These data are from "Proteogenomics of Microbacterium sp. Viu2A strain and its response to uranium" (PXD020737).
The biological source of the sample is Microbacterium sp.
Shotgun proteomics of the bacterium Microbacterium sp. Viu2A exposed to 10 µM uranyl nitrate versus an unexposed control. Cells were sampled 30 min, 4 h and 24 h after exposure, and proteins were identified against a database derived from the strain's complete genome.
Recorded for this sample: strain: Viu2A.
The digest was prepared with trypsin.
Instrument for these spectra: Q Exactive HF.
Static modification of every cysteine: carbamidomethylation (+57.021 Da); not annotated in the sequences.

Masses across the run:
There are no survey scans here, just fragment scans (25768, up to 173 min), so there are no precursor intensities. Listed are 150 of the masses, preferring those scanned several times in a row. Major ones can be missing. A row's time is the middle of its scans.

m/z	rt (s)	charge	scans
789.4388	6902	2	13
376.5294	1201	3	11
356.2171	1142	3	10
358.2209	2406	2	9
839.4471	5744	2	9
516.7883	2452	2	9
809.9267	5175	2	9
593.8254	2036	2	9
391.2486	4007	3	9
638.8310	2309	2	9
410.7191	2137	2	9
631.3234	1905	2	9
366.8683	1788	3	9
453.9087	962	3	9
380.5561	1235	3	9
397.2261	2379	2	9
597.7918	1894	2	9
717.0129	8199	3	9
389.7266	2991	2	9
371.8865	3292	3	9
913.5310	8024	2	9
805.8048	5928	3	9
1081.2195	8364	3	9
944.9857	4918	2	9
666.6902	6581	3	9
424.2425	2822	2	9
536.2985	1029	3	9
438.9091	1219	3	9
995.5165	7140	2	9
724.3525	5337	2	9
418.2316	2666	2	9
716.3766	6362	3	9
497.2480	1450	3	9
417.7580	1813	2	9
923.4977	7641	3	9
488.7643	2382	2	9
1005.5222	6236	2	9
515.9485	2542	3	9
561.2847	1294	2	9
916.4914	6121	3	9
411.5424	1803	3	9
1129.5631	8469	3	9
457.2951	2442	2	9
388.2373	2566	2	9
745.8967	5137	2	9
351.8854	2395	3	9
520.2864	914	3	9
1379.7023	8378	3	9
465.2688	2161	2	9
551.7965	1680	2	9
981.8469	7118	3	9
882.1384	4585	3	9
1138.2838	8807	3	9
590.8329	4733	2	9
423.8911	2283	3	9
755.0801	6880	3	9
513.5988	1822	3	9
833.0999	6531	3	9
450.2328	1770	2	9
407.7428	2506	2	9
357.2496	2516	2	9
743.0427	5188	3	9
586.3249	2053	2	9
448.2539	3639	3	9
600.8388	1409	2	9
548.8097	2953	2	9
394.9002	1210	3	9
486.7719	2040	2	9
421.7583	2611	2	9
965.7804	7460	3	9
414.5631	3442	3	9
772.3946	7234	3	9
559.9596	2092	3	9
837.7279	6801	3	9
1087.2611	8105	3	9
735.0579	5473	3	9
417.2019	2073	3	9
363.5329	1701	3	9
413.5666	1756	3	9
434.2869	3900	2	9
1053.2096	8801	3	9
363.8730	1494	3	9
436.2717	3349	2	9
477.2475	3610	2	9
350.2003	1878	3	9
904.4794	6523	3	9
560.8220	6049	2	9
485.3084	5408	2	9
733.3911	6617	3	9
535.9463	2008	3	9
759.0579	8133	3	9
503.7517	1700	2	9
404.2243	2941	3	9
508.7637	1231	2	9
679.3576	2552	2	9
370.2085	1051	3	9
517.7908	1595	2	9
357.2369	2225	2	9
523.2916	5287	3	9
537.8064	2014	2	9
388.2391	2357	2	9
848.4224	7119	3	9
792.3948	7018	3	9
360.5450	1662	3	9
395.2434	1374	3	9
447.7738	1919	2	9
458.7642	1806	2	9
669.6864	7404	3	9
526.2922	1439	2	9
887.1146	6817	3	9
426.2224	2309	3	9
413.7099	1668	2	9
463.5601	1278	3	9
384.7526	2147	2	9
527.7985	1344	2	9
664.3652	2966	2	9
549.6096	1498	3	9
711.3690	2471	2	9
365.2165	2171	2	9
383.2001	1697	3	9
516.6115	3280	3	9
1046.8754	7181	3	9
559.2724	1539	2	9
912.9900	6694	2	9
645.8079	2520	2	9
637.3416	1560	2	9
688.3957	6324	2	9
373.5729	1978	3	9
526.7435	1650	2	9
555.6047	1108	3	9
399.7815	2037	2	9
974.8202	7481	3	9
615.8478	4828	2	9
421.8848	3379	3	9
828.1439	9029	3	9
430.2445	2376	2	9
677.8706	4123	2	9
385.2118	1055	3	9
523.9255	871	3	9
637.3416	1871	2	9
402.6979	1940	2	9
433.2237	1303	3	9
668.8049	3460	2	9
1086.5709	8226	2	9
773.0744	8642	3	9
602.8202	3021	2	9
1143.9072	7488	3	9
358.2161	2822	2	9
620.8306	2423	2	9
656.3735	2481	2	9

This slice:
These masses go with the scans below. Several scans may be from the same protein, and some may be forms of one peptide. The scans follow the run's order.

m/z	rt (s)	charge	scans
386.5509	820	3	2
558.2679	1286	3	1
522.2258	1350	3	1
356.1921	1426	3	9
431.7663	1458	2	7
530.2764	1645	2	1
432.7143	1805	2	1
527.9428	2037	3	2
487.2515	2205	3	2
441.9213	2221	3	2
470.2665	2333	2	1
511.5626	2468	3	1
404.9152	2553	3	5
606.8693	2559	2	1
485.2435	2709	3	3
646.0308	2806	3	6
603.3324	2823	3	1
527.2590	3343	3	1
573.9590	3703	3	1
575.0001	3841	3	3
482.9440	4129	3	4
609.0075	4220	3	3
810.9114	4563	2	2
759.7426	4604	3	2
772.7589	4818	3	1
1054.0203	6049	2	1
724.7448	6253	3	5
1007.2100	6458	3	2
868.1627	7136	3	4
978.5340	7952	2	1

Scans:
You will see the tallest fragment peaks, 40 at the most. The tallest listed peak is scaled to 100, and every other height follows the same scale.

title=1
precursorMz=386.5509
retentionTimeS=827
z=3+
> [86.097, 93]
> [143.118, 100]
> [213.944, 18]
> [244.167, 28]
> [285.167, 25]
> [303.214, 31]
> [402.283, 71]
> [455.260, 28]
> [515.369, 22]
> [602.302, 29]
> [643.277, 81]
Top hit: RGAENDLVKR [probable, 90%]
Protein: Glyceraldehyde-3-phosphate dehydrogenase (F6W70_04825, A0AAD3ZZN4, Microbacterium maritypicum)
Peak annotations: 86.097: Imm-L/I; 285.167: b3; 303.214: y2; 402.283: y3; 515.369: y4; 643.277: b6

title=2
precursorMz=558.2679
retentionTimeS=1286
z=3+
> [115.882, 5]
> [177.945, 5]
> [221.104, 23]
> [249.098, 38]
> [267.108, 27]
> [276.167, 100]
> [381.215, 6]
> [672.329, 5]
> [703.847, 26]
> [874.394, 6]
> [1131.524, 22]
Top hit: EHGTVSDADTIRDTR [possible, 60%]; or something else [possible, 40%]
Protein: [acyl-carrier-protein] S-malonyltransferase (MLI01_20040, A0A4Y4B8K9, Microbacterium maritypicum), if the peptide is right
Peak annotations: 249.098: b2-H2O; 267.108: b2; 276.167: y2; 381.215: y6 2+; 703.847: y13 2+; 1131.524: y10-H2O

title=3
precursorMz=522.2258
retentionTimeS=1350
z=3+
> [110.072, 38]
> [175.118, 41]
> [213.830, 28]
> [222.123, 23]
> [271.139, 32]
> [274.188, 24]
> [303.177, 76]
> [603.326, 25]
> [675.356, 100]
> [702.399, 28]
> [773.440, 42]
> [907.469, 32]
Top hit: M(+15.99)ENM(+15.99)TNHGTGWVR [probable, 90%]
Protein: Translational GTPase TypA (typA, A0ACD4B2Q7, Microbacterium maritypicum)
Peak annotations: 110.072: Imm-H; 175.118: y1; 222.123: y3-NH3 2+; 274.188: y2; 675.356: y6

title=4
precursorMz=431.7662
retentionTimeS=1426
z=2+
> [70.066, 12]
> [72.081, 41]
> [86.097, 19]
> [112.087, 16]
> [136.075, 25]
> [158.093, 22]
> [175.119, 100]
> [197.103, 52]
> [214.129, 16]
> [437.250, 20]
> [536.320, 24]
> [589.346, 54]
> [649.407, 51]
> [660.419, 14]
Top hit: GRIVYVR [confident, 99%]
Protein: Large ribosomal subunit protein uL3 (rplC, A0AAJ5V914, Microbacterium maritypicum)
Peak annotations: 72.081: Imm-V; 86.097: Imm-L/I; 112.087: Imm-R-NH3; 136.075: Imm-Y; 158.093: y1-NH3; 175.119: y1; 197.103: b2-NH3; 214.129: b2; 437.250: y3; 536.320: y4; 589.346: b5; 649.407: y5

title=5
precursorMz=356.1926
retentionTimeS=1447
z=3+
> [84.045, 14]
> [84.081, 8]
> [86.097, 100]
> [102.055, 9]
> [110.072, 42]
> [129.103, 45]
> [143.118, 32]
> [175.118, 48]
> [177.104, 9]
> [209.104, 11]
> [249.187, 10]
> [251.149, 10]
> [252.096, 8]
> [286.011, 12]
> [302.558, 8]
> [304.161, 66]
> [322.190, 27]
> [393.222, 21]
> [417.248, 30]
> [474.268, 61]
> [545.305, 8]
Top hit: ALHAEAGLER [confident, 99%]
Protein: Aspartate-semialdehyde dehydrogenase (asd, A0A4Y4B5W3, Microbacterium maritypicum)
Peak annotations: 84.045: Imm-E-H2O; 86.097: Imm-L/I; 102.055: Imm-E; 110.072: Imm-H; 175.118: y1; 209.104: internal HA; 251.149: internal LH; 304.161: y2; 322.190: b3; 393.222: b4; 417.248: y3; 474.268: y4; 545.305: y5

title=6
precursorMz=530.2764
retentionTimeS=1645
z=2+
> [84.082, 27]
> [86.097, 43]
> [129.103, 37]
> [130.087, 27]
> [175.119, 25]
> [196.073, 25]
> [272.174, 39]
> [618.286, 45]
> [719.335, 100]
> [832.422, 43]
Top hit: AGVLTDEQAR [probable, 90%]
Protein: Lrp/AsnC family transcriptional regulator (NMQ05_18085, A0ACD4B682, Microbacterium maritypicum)
Peak annotations: 86.097: Imm-L/I; 175.119: y1; 618.286: y5; 719.335: y6; 832.422: y7

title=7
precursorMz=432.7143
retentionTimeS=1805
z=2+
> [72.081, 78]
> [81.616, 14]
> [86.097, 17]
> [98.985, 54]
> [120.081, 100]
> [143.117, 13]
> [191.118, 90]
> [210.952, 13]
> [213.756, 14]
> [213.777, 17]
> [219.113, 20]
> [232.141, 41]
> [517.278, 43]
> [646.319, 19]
Top hit: AFEAVDGR [probable, 90%]
Protein: D-alanine--D-alanine ligase (ddl, A0A4Y4B6H3, Microbacterium maritypicum)
Peak annotations: 72.081: Imm-V; 120.081: Imm-F; 191.118: a2; 219.113: b2; 232.141: y2; 517.278: y5; 646.319: y6

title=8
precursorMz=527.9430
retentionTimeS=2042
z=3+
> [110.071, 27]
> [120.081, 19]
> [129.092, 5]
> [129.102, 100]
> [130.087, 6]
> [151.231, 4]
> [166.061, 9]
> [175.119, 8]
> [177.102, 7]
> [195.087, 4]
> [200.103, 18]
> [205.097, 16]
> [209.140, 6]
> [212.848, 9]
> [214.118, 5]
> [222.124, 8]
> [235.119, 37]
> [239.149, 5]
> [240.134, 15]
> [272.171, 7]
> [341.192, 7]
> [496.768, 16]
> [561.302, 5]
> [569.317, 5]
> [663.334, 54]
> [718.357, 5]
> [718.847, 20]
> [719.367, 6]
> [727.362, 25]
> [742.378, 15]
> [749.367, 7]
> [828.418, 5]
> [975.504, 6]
Top hit: KQGFEFGTTTGRPR [probable, 90%]
Protein: Adenylosuccinate synthase (NMQ05_00465, A0ACD4B5X1, Microbacterium maritypicum)
Peak annotations: 120.081: b2-H2O 2+; 175.119: y1; 177.102: internal GF-CO; 205.097: internal GF; 222.124: b4-H2O 2+; 239.149: b2-H2O; 240.134: b2-NH3; 272.171: y2; 496.768: y9 2+; 569.317: y5-NH3; 663.334: y12 2+; 718.357: y13-H2O 2+; 718.847: y13-NH3 2+; 727.362: y13 2+; 975.504: y9-NH3

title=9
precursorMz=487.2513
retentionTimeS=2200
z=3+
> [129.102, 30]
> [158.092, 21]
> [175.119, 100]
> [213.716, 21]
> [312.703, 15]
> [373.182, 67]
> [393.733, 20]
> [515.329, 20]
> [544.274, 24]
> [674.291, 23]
Top hit: RTDWDRDAAVVR [probable, 90%]
Protein: D-alanine--D-alanine ligase (ddl, A0A4Y4B6H3, Microbacterium maritypicum)
Peak annotations: 158.092: y1-NH3; 175.119: y1; 373.182: b3; 393.733: y7 2+; 515.329: y5; 674.291: b5

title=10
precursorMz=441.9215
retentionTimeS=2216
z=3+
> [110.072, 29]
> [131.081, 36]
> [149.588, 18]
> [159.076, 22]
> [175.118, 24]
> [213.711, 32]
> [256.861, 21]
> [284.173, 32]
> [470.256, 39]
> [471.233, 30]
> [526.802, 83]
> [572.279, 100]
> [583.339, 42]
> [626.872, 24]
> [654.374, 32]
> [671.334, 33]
Top hit: ASLLLRDSVHGR [probable, 90%]
Protein: Glyceraldehyde-3-phosphate dehydrogenase (F6W70_04825, A0AAD3ZZN4, Microbacterium maritypicum)
Peak annotations: 110.072: Imm-H; 131.081: a2; 159.076: b2; 175.118: y1; 470.256: y8 2+; 526.802: y9 2+; 583.339: y10 2+; 626.872: y11 2+

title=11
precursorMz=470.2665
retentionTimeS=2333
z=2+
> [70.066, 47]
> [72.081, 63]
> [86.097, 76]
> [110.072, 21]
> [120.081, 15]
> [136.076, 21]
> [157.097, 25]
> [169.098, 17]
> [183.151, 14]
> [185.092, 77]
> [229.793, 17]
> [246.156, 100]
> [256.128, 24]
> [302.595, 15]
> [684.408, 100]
Top hit: SPAPIIDAR [probable, 90%]
Protein: Exodeoxyribonuclease 7 large subunit (xseA, A0A4Y4B819, Microbacterium maritypicum)
Peak annotations: 70.066: Imm-P; 86.097: Imm-L/I; 157.097: a2; 169.098: internal PA; 185.092: b2; 246.156: y2; 256.128: b3; 684.408: y6

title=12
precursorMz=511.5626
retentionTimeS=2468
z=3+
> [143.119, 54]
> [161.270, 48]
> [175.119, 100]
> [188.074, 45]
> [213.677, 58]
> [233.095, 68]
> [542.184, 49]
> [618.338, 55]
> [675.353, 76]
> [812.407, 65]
Top hit: MENMTNHGTGWVR [probable, 90%]
Protein: Translational GTPase TypA (typA, A0ACD4B2Q7, Microbacterium maritypicum)
Peak annotations: 175.119: y1; 233.095: a2; 618.338: y5; 675.353: y6; 812.407: y7

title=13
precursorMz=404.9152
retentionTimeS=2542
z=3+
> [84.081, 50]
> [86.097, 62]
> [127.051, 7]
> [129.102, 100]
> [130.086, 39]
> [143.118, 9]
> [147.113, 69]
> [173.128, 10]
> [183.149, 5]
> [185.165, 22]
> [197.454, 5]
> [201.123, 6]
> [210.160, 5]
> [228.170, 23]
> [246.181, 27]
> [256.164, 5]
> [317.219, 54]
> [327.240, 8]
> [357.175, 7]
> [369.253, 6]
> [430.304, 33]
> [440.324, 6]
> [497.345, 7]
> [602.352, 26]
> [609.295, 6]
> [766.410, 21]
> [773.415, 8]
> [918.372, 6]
Top hit: VKVLGNGDIAVK [confident, 99%]
Protein: 50S ribosomal protein L15 (rplO, A0ACD4B4E9, Microbacterium maritypicum)
Peak annotations: 84.081: Imm-K-NH3; 86.097: Imm-L/I; 129.102: y1-H2O; 130.086: y1-NH3; 147.113: y1; 210.160: b2-H2O; 228.170: b2; 246.181: y2; 317.219: y3; 327.240: b3; 357.175: internal GDIA; 430.304: y4; 440.324: b4; 497.345: b5; 602.352: y6; 766.410: b8-NH3; 773.415: y8

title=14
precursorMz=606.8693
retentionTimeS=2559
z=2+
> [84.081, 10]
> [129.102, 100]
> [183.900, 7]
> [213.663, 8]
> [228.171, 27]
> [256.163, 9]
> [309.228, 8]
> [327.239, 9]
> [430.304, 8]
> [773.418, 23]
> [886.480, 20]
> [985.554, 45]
Same neutral mass as scan 13, at another charge and at about the same time. The peaks in common include scan 13's b2, b3, y4 and y8.
Top hit: VKVLGNGDIAVK [probable, 90%]
Protein: 50S ribosomal protein L15 (rplO, A0ACD4B4E9, Microbacterium maritypicum)
Peak annotations: 84.081: Imm-K-NH3; 129.102: y1-H2O; 228.171: b2; 309.228: b3-H2O; 327.239: b3; 430.304: y4; 773.418: y8; 985.554: y10

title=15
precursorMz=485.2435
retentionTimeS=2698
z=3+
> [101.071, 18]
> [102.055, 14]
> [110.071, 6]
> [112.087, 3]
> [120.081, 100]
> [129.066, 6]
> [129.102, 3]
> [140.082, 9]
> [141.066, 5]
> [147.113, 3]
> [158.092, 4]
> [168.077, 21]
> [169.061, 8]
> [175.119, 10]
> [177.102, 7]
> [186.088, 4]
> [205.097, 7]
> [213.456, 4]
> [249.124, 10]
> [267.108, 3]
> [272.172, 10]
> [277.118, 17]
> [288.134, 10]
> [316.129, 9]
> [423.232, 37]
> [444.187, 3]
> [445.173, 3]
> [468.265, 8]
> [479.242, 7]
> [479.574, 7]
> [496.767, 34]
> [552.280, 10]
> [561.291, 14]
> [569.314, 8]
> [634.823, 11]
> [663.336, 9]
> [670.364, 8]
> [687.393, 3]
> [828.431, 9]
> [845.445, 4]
Relative to scan 8, this peptide measures about 128.10 Da lighter. Shared peaks include scan 8's y1, y2, y9 2+ and y12 2+.
Top hit: QGFEFGTTTGRPR [confident, 99%]
Protein: Adenylosuccinate synthase (NMQ05_00465, A0ACD4B5X1, Microbacterium maritypicum)
Peak annotations: 101.071: a1; 102.055: Imm-E; 112.087: Imm-R-NH3; 120.081: Imm-F; 158.092: a2; 168.077: b2-H2O; 169.061: b2-NH3; 175.119: y1; 177.102: internal GF-CO; 186.088: b2; 205.097: internal GF; 249.124: internal FE-CO; 272.172: y2; 277.118: internal FE; 316.129: b3-NH3; 423.232: y8 2+; 444.187: b4-H2O; 445.173: b4-NH3; 468.265: y4-NH3; 479.242: parent-H2O 3+; 479.574: parent-NH3 3+; 496.767: y9 2+; 552.280: y10-H2O 2+; 561.291: y10 2+; 569.314: y5-NH3; 634.823: y11 2+; 663.336: y12 2+; 670.364: y6-NH3; 687.393: y6; 828.431: y8-NH3

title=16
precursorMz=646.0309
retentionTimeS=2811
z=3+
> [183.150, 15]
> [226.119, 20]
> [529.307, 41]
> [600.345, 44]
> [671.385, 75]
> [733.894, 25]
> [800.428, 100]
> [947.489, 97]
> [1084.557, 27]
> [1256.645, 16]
Top hit: KVNKPLTAHFEAAGVTPR [probable, 90%]
Protein: Large ribosomal subunit protein uL3 (rplC, A0AAJ5V914, Microbacterium maritypicum)
Peak annotations: 529.307: y5; 600.345: y6; 671.385: y7; 733.894: y14 2+; 800.428: y8; 947.489: y9; 1084.557: y10; 1256.645: y12

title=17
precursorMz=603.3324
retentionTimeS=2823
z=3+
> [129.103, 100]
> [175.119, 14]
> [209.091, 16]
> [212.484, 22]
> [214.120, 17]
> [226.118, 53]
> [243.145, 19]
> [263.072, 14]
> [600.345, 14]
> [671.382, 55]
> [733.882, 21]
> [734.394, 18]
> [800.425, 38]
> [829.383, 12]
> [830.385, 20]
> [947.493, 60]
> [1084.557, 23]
Against scan 16, the neutral mass is about 128.10 Da lighter. Recurring here: scan 16's y6, y7, y8, y9 and y10.
Top hit: VNKPLTAHFEAAGVTPR [confident, 99%]
Protein: Large ribosomal subunit protein uL3 (rplC, A0AAJ5V914, Microbacterium maritypicum)
Peak annotations: 175.119: y1; 214.120: b2; 243.145: internal NK; 600.345: y6; 671.382: y7; 800.425: y8; 947.493: y9; 1084.557: y10

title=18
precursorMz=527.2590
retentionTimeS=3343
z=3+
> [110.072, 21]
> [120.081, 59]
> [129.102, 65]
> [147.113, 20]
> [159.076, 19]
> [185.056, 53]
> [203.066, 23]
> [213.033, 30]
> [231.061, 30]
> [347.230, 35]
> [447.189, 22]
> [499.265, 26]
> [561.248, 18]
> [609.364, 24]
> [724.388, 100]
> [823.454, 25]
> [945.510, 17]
Top hit: DAM(+15.99)KFPDFIHSQK [possible, 60%]; or something else [possible, 40%]
Protein: Catalase (NMQ05_17620, A0ACD4B5A3, Microbacterium maritypicum), if the peptide is right
Peak annotations: 110.072: Imm-H; 120.081: Imm-F; 129.102: y1-H2O; 147.113: y1; 159.076: a2; 499.265: y4
Probably mixed in: DDVDYVSIK, 2+, precursor 527.26. Ions: 231.061: b2; 347.230: y3; 609.364: y5; 724.388: y6; 823.454: y7

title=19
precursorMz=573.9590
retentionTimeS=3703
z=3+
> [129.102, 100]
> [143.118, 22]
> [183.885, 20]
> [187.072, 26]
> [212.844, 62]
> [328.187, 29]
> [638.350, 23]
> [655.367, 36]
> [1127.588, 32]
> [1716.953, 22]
Top hit: DAMKFPDFIHSQKR [possible, 60%]; or something else [possible, 40%]
Protein: Catalase (NMQ05_17620, A0ACD4B5A3, Microbacterium maritypicum), if the peptide is right
Peak annotations: 187.072: b2; 328.187: y5 2+; 638.350: y5-NH3; 655.367: y5; 1127.588: y9

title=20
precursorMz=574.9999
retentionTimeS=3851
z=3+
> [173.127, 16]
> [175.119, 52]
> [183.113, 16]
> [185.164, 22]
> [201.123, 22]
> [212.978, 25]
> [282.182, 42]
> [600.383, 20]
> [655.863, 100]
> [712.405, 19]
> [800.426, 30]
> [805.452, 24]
Top hit: ISVIGVGPERDQVVVR [probable, 90%]
Protein: Adenylosuccinate synthase (NMQ05_00465, A0ACD4B5X1, Microbacterium maritypicum)
Peak annotations: 173.127: a2; 175.119: y1; 183.113: b2-H2O; 201.123: b2; 282.182: b3-H2O; 600.383: y5; 655.863: y12 2+; 712.405: y13 2+; 805.452: y15 2+

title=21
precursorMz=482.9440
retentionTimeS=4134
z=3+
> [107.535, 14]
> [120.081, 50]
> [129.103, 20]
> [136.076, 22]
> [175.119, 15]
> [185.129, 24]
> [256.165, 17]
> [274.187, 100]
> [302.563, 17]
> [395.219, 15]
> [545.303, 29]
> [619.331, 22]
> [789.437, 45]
Top hit: RHPLDLGLVGDVR [probable, 90%]
Protein: Pyruvate dehydrogenase [ubiquinone] (poxB, A0A4Y4B5I4, Microbacterium maritypicum)
Peak annotations: 175.119: y1; 274.187: y2; 395.219: b7 2+; 545.303: y5; 619.331: b5; 789.437: b7

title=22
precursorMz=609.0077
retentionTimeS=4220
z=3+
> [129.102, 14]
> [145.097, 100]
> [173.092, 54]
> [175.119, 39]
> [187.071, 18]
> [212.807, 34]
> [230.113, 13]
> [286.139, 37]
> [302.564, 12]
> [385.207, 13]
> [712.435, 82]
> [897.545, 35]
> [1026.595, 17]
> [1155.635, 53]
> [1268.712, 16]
Top hit: TAGEVVIEEGKPLLVDR [confident, 99%]
Protein: Carbamoyl phosphate synthase large chain (carB, A0AAJ5VEA5, Microbacterium maritypicum)
Peak annotations: 145.097: a2; 173.092: b2; 175.119: y1; 187.071: internal GE; 230.113: b3; 286.139: internal GEV; 385.207: internal GEVV; 712.435: y6; 897.545: y8; 1026.595: y9; 1155.635: y10; 1268.712: y11

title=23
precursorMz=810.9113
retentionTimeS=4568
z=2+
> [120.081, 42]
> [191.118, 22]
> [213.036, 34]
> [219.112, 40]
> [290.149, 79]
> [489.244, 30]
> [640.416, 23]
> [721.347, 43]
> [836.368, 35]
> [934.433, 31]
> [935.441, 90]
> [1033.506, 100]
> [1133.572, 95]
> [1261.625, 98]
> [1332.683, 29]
Top hit: FAAAGAVVVDNSSAWR [probable, 90%]
Protein: Aspartate-semialdehyde dehydrogenase (asd, A0A4Y4B5W3, Microbacterium maritypicum)
Peak annotations: 120.081: Imm-F; 191.118: a2; 219.112: b2; 290.149: b3; 489.244: b6; 934.433: y8; 1033.506: y9

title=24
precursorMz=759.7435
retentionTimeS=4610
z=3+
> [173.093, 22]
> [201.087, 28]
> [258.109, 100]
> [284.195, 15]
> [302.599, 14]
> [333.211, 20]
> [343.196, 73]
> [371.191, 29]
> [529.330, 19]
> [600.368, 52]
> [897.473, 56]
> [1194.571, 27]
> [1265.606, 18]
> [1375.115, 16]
Top hit: AEGLLPEQDGSRVPLDAPVSVK [probable, 90%]
Protein: Carbamoyl phosphate synthase large chain (carB, A0AAJ5VEA5, Microbacterium maritypicum)
Peak annotations: 173.093: a2; 201.087: b2; 258.109: b3; 284.195: internal GLL; 333.211: y3; 343.196: a4; 371.191: b4; 529.330: y5; 600.368: y6; 897.473: y17 2+

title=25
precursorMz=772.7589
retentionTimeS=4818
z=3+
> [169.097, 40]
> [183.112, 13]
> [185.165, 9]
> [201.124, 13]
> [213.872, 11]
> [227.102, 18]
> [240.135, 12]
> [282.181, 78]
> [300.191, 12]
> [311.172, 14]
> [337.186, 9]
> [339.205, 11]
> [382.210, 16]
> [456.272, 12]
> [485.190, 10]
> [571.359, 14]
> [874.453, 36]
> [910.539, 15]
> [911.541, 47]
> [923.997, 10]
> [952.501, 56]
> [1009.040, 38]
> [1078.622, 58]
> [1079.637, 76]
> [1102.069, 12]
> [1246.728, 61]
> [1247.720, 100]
Relative to scan 20, the neutral mass is about 593.28 Da heavier. Recurring here: scan 20's b2. Shifted by that mass, divided by the ion's charge: that scan's y12 2+ to 952.501 (y17 2+ here), y13 2+ to 1009.040 (y18 2+ here).
Top hit: ISVIGVGPERDQVVVRHDLLD [probable, 90%]
Protein: Adenylosuccinate synthase (NMQ05_00465, A0ACD4B5X1, Microbacterium maritypicum)
Peak annotations: 183.112: b2-H2O; 201.124: b2; 282.181: b3-H2O; 300.191: b3; 311.172: internal GVGP; 874.453: y15 2+; 923.997: y16 2+; 952.501: y17 2+; 1009.040: y18 2+

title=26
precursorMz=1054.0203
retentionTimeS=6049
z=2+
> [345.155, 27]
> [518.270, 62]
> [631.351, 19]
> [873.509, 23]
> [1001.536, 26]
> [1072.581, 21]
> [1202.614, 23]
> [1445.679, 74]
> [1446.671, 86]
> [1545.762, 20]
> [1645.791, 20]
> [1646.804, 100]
Top hit: FAGSVTVDEEAEQIIANGTR [probable, 90%]
Protein: Glyceraldehyde-3-phosphate dehydrogenase (F6W70_04825, A0AAD3ZZN4, Microbacterium maritypicum)
Peak annotations: 345.155: b4-H2O; 518.270: y5; 631.351: y6; 1001.536: y9; 1072.581: y10; 1445.679: y13; 1446.671: y13 M+1; 1645.791: y15

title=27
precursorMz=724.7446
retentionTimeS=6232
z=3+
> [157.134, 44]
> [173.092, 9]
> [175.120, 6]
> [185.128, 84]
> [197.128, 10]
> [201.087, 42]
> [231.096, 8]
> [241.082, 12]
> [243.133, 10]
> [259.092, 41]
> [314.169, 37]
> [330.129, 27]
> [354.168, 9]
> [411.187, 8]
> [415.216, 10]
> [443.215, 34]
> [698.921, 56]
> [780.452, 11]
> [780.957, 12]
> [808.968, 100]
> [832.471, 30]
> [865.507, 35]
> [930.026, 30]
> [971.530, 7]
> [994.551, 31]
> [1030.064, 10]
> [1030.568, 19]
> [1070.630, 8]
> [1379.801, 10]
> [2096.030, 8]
Top hit: IAEEIGYPVLVRPSFVLGGR [probable, 90%]
Protein: Carbamoyl phosphate synthase large chain (carB, A0AAJ5VEA5, Microbacterium maritypicum)
Peak annotations: 157.134: a2; 173.092: internal AE-CO; 175.120: y1; 185.128: b2; 197.128: internal PV; 201.087: internal AE; 231.096: internal EE-CO; 241.082: internal EE-H2O; 243.133: internal EI; 259.092: internal EE; 314.169: b3; 330.129: internal AEE; 415.216: a4; 443.215: b4; 698.921: y13 2+; 780.452: y14 2+; 780.957: y14 2+ M+1; 808.968: y15 2+; 832.471: y8; 865.507: y16 2+; 930.026: y17 2+; 971.530: y9-NH3; 994.551: y18 2+; 1030.064: y19 2+; 1030.568: y19 2+ M+1; 1070.630: y10-NH3; 1379.801: y13-NH3

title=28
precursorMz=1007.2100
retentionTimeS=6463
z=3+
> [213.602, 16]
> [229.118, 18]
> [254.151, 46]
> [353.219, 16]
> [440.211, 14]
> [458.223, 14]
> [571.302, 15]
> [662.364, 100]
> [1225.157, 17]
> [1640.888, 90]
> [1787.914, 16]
Top hit: EVLSAAPGVVLDEVPTPLQAAGKDPSFVGR [possible, 60%]; or something else [possible, 40%]
Protein: Aspartate-semialdehyde dehydrogenase (asd, A0A4Y4B5W3, Microbacterium maritypicum), if the peptide is right
Peak annotations: 229.118: b2; 254.151: internal PGV; 353.219: internal PGVV; 571.302: b6; 662.364: y6; 1225.157: y24 2+; 1640.888: y16

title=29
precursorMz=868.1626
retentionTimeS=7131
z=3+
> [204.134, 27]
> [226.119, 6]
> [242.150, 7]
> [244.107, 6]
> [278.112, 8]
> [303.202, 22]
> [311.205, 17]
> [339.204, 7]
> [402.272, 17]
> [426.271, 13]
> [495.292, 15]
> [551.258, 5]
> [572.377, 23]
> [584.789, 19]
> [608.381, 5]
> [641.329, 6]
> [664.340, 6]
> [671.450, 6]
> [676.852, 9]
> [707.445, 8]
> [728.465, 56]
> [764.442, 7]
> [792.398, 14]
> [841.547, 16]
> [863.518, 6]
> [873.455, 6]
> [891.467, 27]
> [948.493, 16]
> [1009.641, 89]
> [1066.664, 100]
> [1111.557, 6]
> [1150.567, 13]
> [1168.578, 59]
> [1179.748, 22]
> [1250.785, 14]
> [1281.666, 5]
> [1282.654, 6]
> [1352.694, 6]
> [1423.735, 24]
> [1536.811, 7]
Top hit: unknown

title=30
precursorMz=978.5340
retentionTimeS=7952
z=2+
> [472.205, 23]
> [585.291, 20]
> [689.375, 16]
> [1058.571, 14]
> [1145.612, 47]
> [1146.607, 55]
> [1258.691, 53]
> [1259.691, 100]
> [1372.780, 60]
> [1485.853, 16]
Top hit: LGDDALILSQQLGAWISR [probable, 90%]
Protein: Putative phenylacetic acid degradation protein PaaC/phenylacetate-CoA oxygenase, PaaI subunit (MLI01_12830, A0A4Y4B3R9, Microbacterium maritypicum)
Peak annotations: 472.205: b5; 585.291: b6; 689.375: y6; 1058.571: y9; 1145.612: y10; 1146.607: y10 M+1; 1258.691: y11

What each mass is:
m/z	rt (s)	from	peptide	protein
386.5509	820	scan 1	RGAENDLVKR	Glyceraldehyde-3-phosphate dehydrogenase (A0AAD3ZZN4)
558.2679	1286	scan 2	EHGTVSDADTIRDTR (uncertain)	[acyl-carrier-protein] S-malonyltransferase (A0A4Y4B8K9), if the peptide is right
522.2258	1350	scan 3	M(+15.99)ENM(+15.99)TNHGTGWVR	typA
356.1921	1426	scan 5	ALHAEAGLER	asd
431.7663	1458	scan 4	GRIVYVR	rplC
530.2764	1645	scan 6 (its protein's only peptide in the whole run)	AGVLTDEQAR	Lrp/AsnC family transcriptional regulator (A0ACD4B682) (rests on one peptide)
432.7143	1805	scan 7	AFEAVDGR	ddl
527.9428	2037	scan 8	KQGFEFGTTTGRPR	Adenylosuccinate synthase (A0ACD4B5X1)
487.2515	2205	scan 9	RTDWDRDAAVVR	ddl
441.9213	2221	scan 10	ASLLLRDSVHGR	Glyceraldehyde-3-phosphate dehydrogenase (A0AAD3ZZN4)
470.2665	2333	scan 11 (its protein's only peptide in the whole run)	SPAPIIDAR	xseA (rests on one peptide)
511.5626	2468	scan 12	MENMTNHGTGWVR	typA
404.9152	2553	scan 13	VKVLGNGDIAVK	rplO
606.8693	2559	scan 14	VKVLGNGDIAVK	rplO
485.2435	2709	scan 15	QGFEFGTTTGRPR	Adenylosuccinate synthase (A0ACD4B5X1)
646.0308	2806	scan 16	KVNKPLTAHFEAAGVTPR	rplC
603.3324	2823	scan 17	VNKPLTAHFEAAGVTPR	rplC
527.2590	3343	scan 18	DAM(+15.99)KFPDFIHSQK (uncertain)	Catalase (A0ACD4B5A3), if the peptide is right
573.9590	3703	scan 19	DAMKFPDFIHSQKR (uncertain)	Catalase (A0ACD4B5A3), if the peptide is right
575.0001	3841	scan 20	ISVIGVGPERDQVVVR	Adenylosuccinate synthase (A0ACD4B5X1)
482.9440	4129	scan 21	RHPLDLGLVGDVR	poxB
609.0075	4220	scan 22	TAGEVVIEEGKPLLVDR	carB
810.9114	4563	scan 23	FAAAGAVVVDNSSAWR	asd
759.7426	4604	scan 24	AEGLLPEQDGSRVPLDAPVSVK	carB
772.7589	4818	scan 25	ISVIGVGPERDQVVVRHDLLD	Adenylosuccinate synthase (A0ACD4B5X1)
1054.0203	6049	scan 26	FAGSVTVDEEAEQIIANGTR	Glyceraldehyde-3-phosphate dehydrogenase (A0AAD3ZZN4)
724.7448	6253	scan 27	IAEEIGYPVLVRPSFVLGGR	carB
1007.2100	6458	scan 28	EVLSAAPGVVLDEVPTPLQAAGKDPSFVGR (uncertain)	asd, if the peptide is right
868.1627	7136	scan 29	unassigned	-
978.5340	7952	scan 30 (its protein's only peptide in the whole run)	LGDDALILSQQLGAWISR	Putative phenylacetic acid degradation protein PaaC/phenylacetate-CoA oxygenase, PaaI subunit (A0A4Y4B3R9) (rests on one peptide)

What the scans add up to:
- Scans 1, 10 and 26: 3 peptides of Glyceraldehyde-3-phosphate dehydrogenase (F6W70_04825, A0AAD3ZZN4, Microbacterium maritypicum). These scans cover residues 161-202 of its 482 residues.
- Scans 4, 16 and 17: 3 peptides of Large ribosomal subunit protein uL3 (rplC, A0AAJ5V914, Microbacterium maritypicum). These scans cover residues 67-84 and 207-213 of its 219 residues.
- Scans 5 and 23: 2 peptides of Aspartate-semialdehyde dehydrogenase (asd, A0A4Y4B5W3, Microbacterium maritypicum). These scans cover residues 90-105 and 146-155 of its 356 residues. Scan 28 may belong here too.
- Scans 7 and 9: 2 peptides of D-alanine--D-alanine ligase (ddl, A0A4Y4B6H3, Microbacterium maritypicum). These scans cover residues 166-177 and 296-303 of its 360 residues.
- Scans 8, 15, 20 and 25: 4 peptides of Adenylosuccinate synthase (NMQ05_00465, A0ACD4B5X1, Microbacterium maritypicum). These scans cover residues 291-304 and 408-428 of its 428 residues.
- Scans 22, 24 and 27: 3 peptides of Carbamoyl phosphate synthase large chain (carB, A0AAJ5VEA5, Microbacterium maritypicum). These scans cover residues 701-720, 738-754 and 879-900 of its 1095 residues.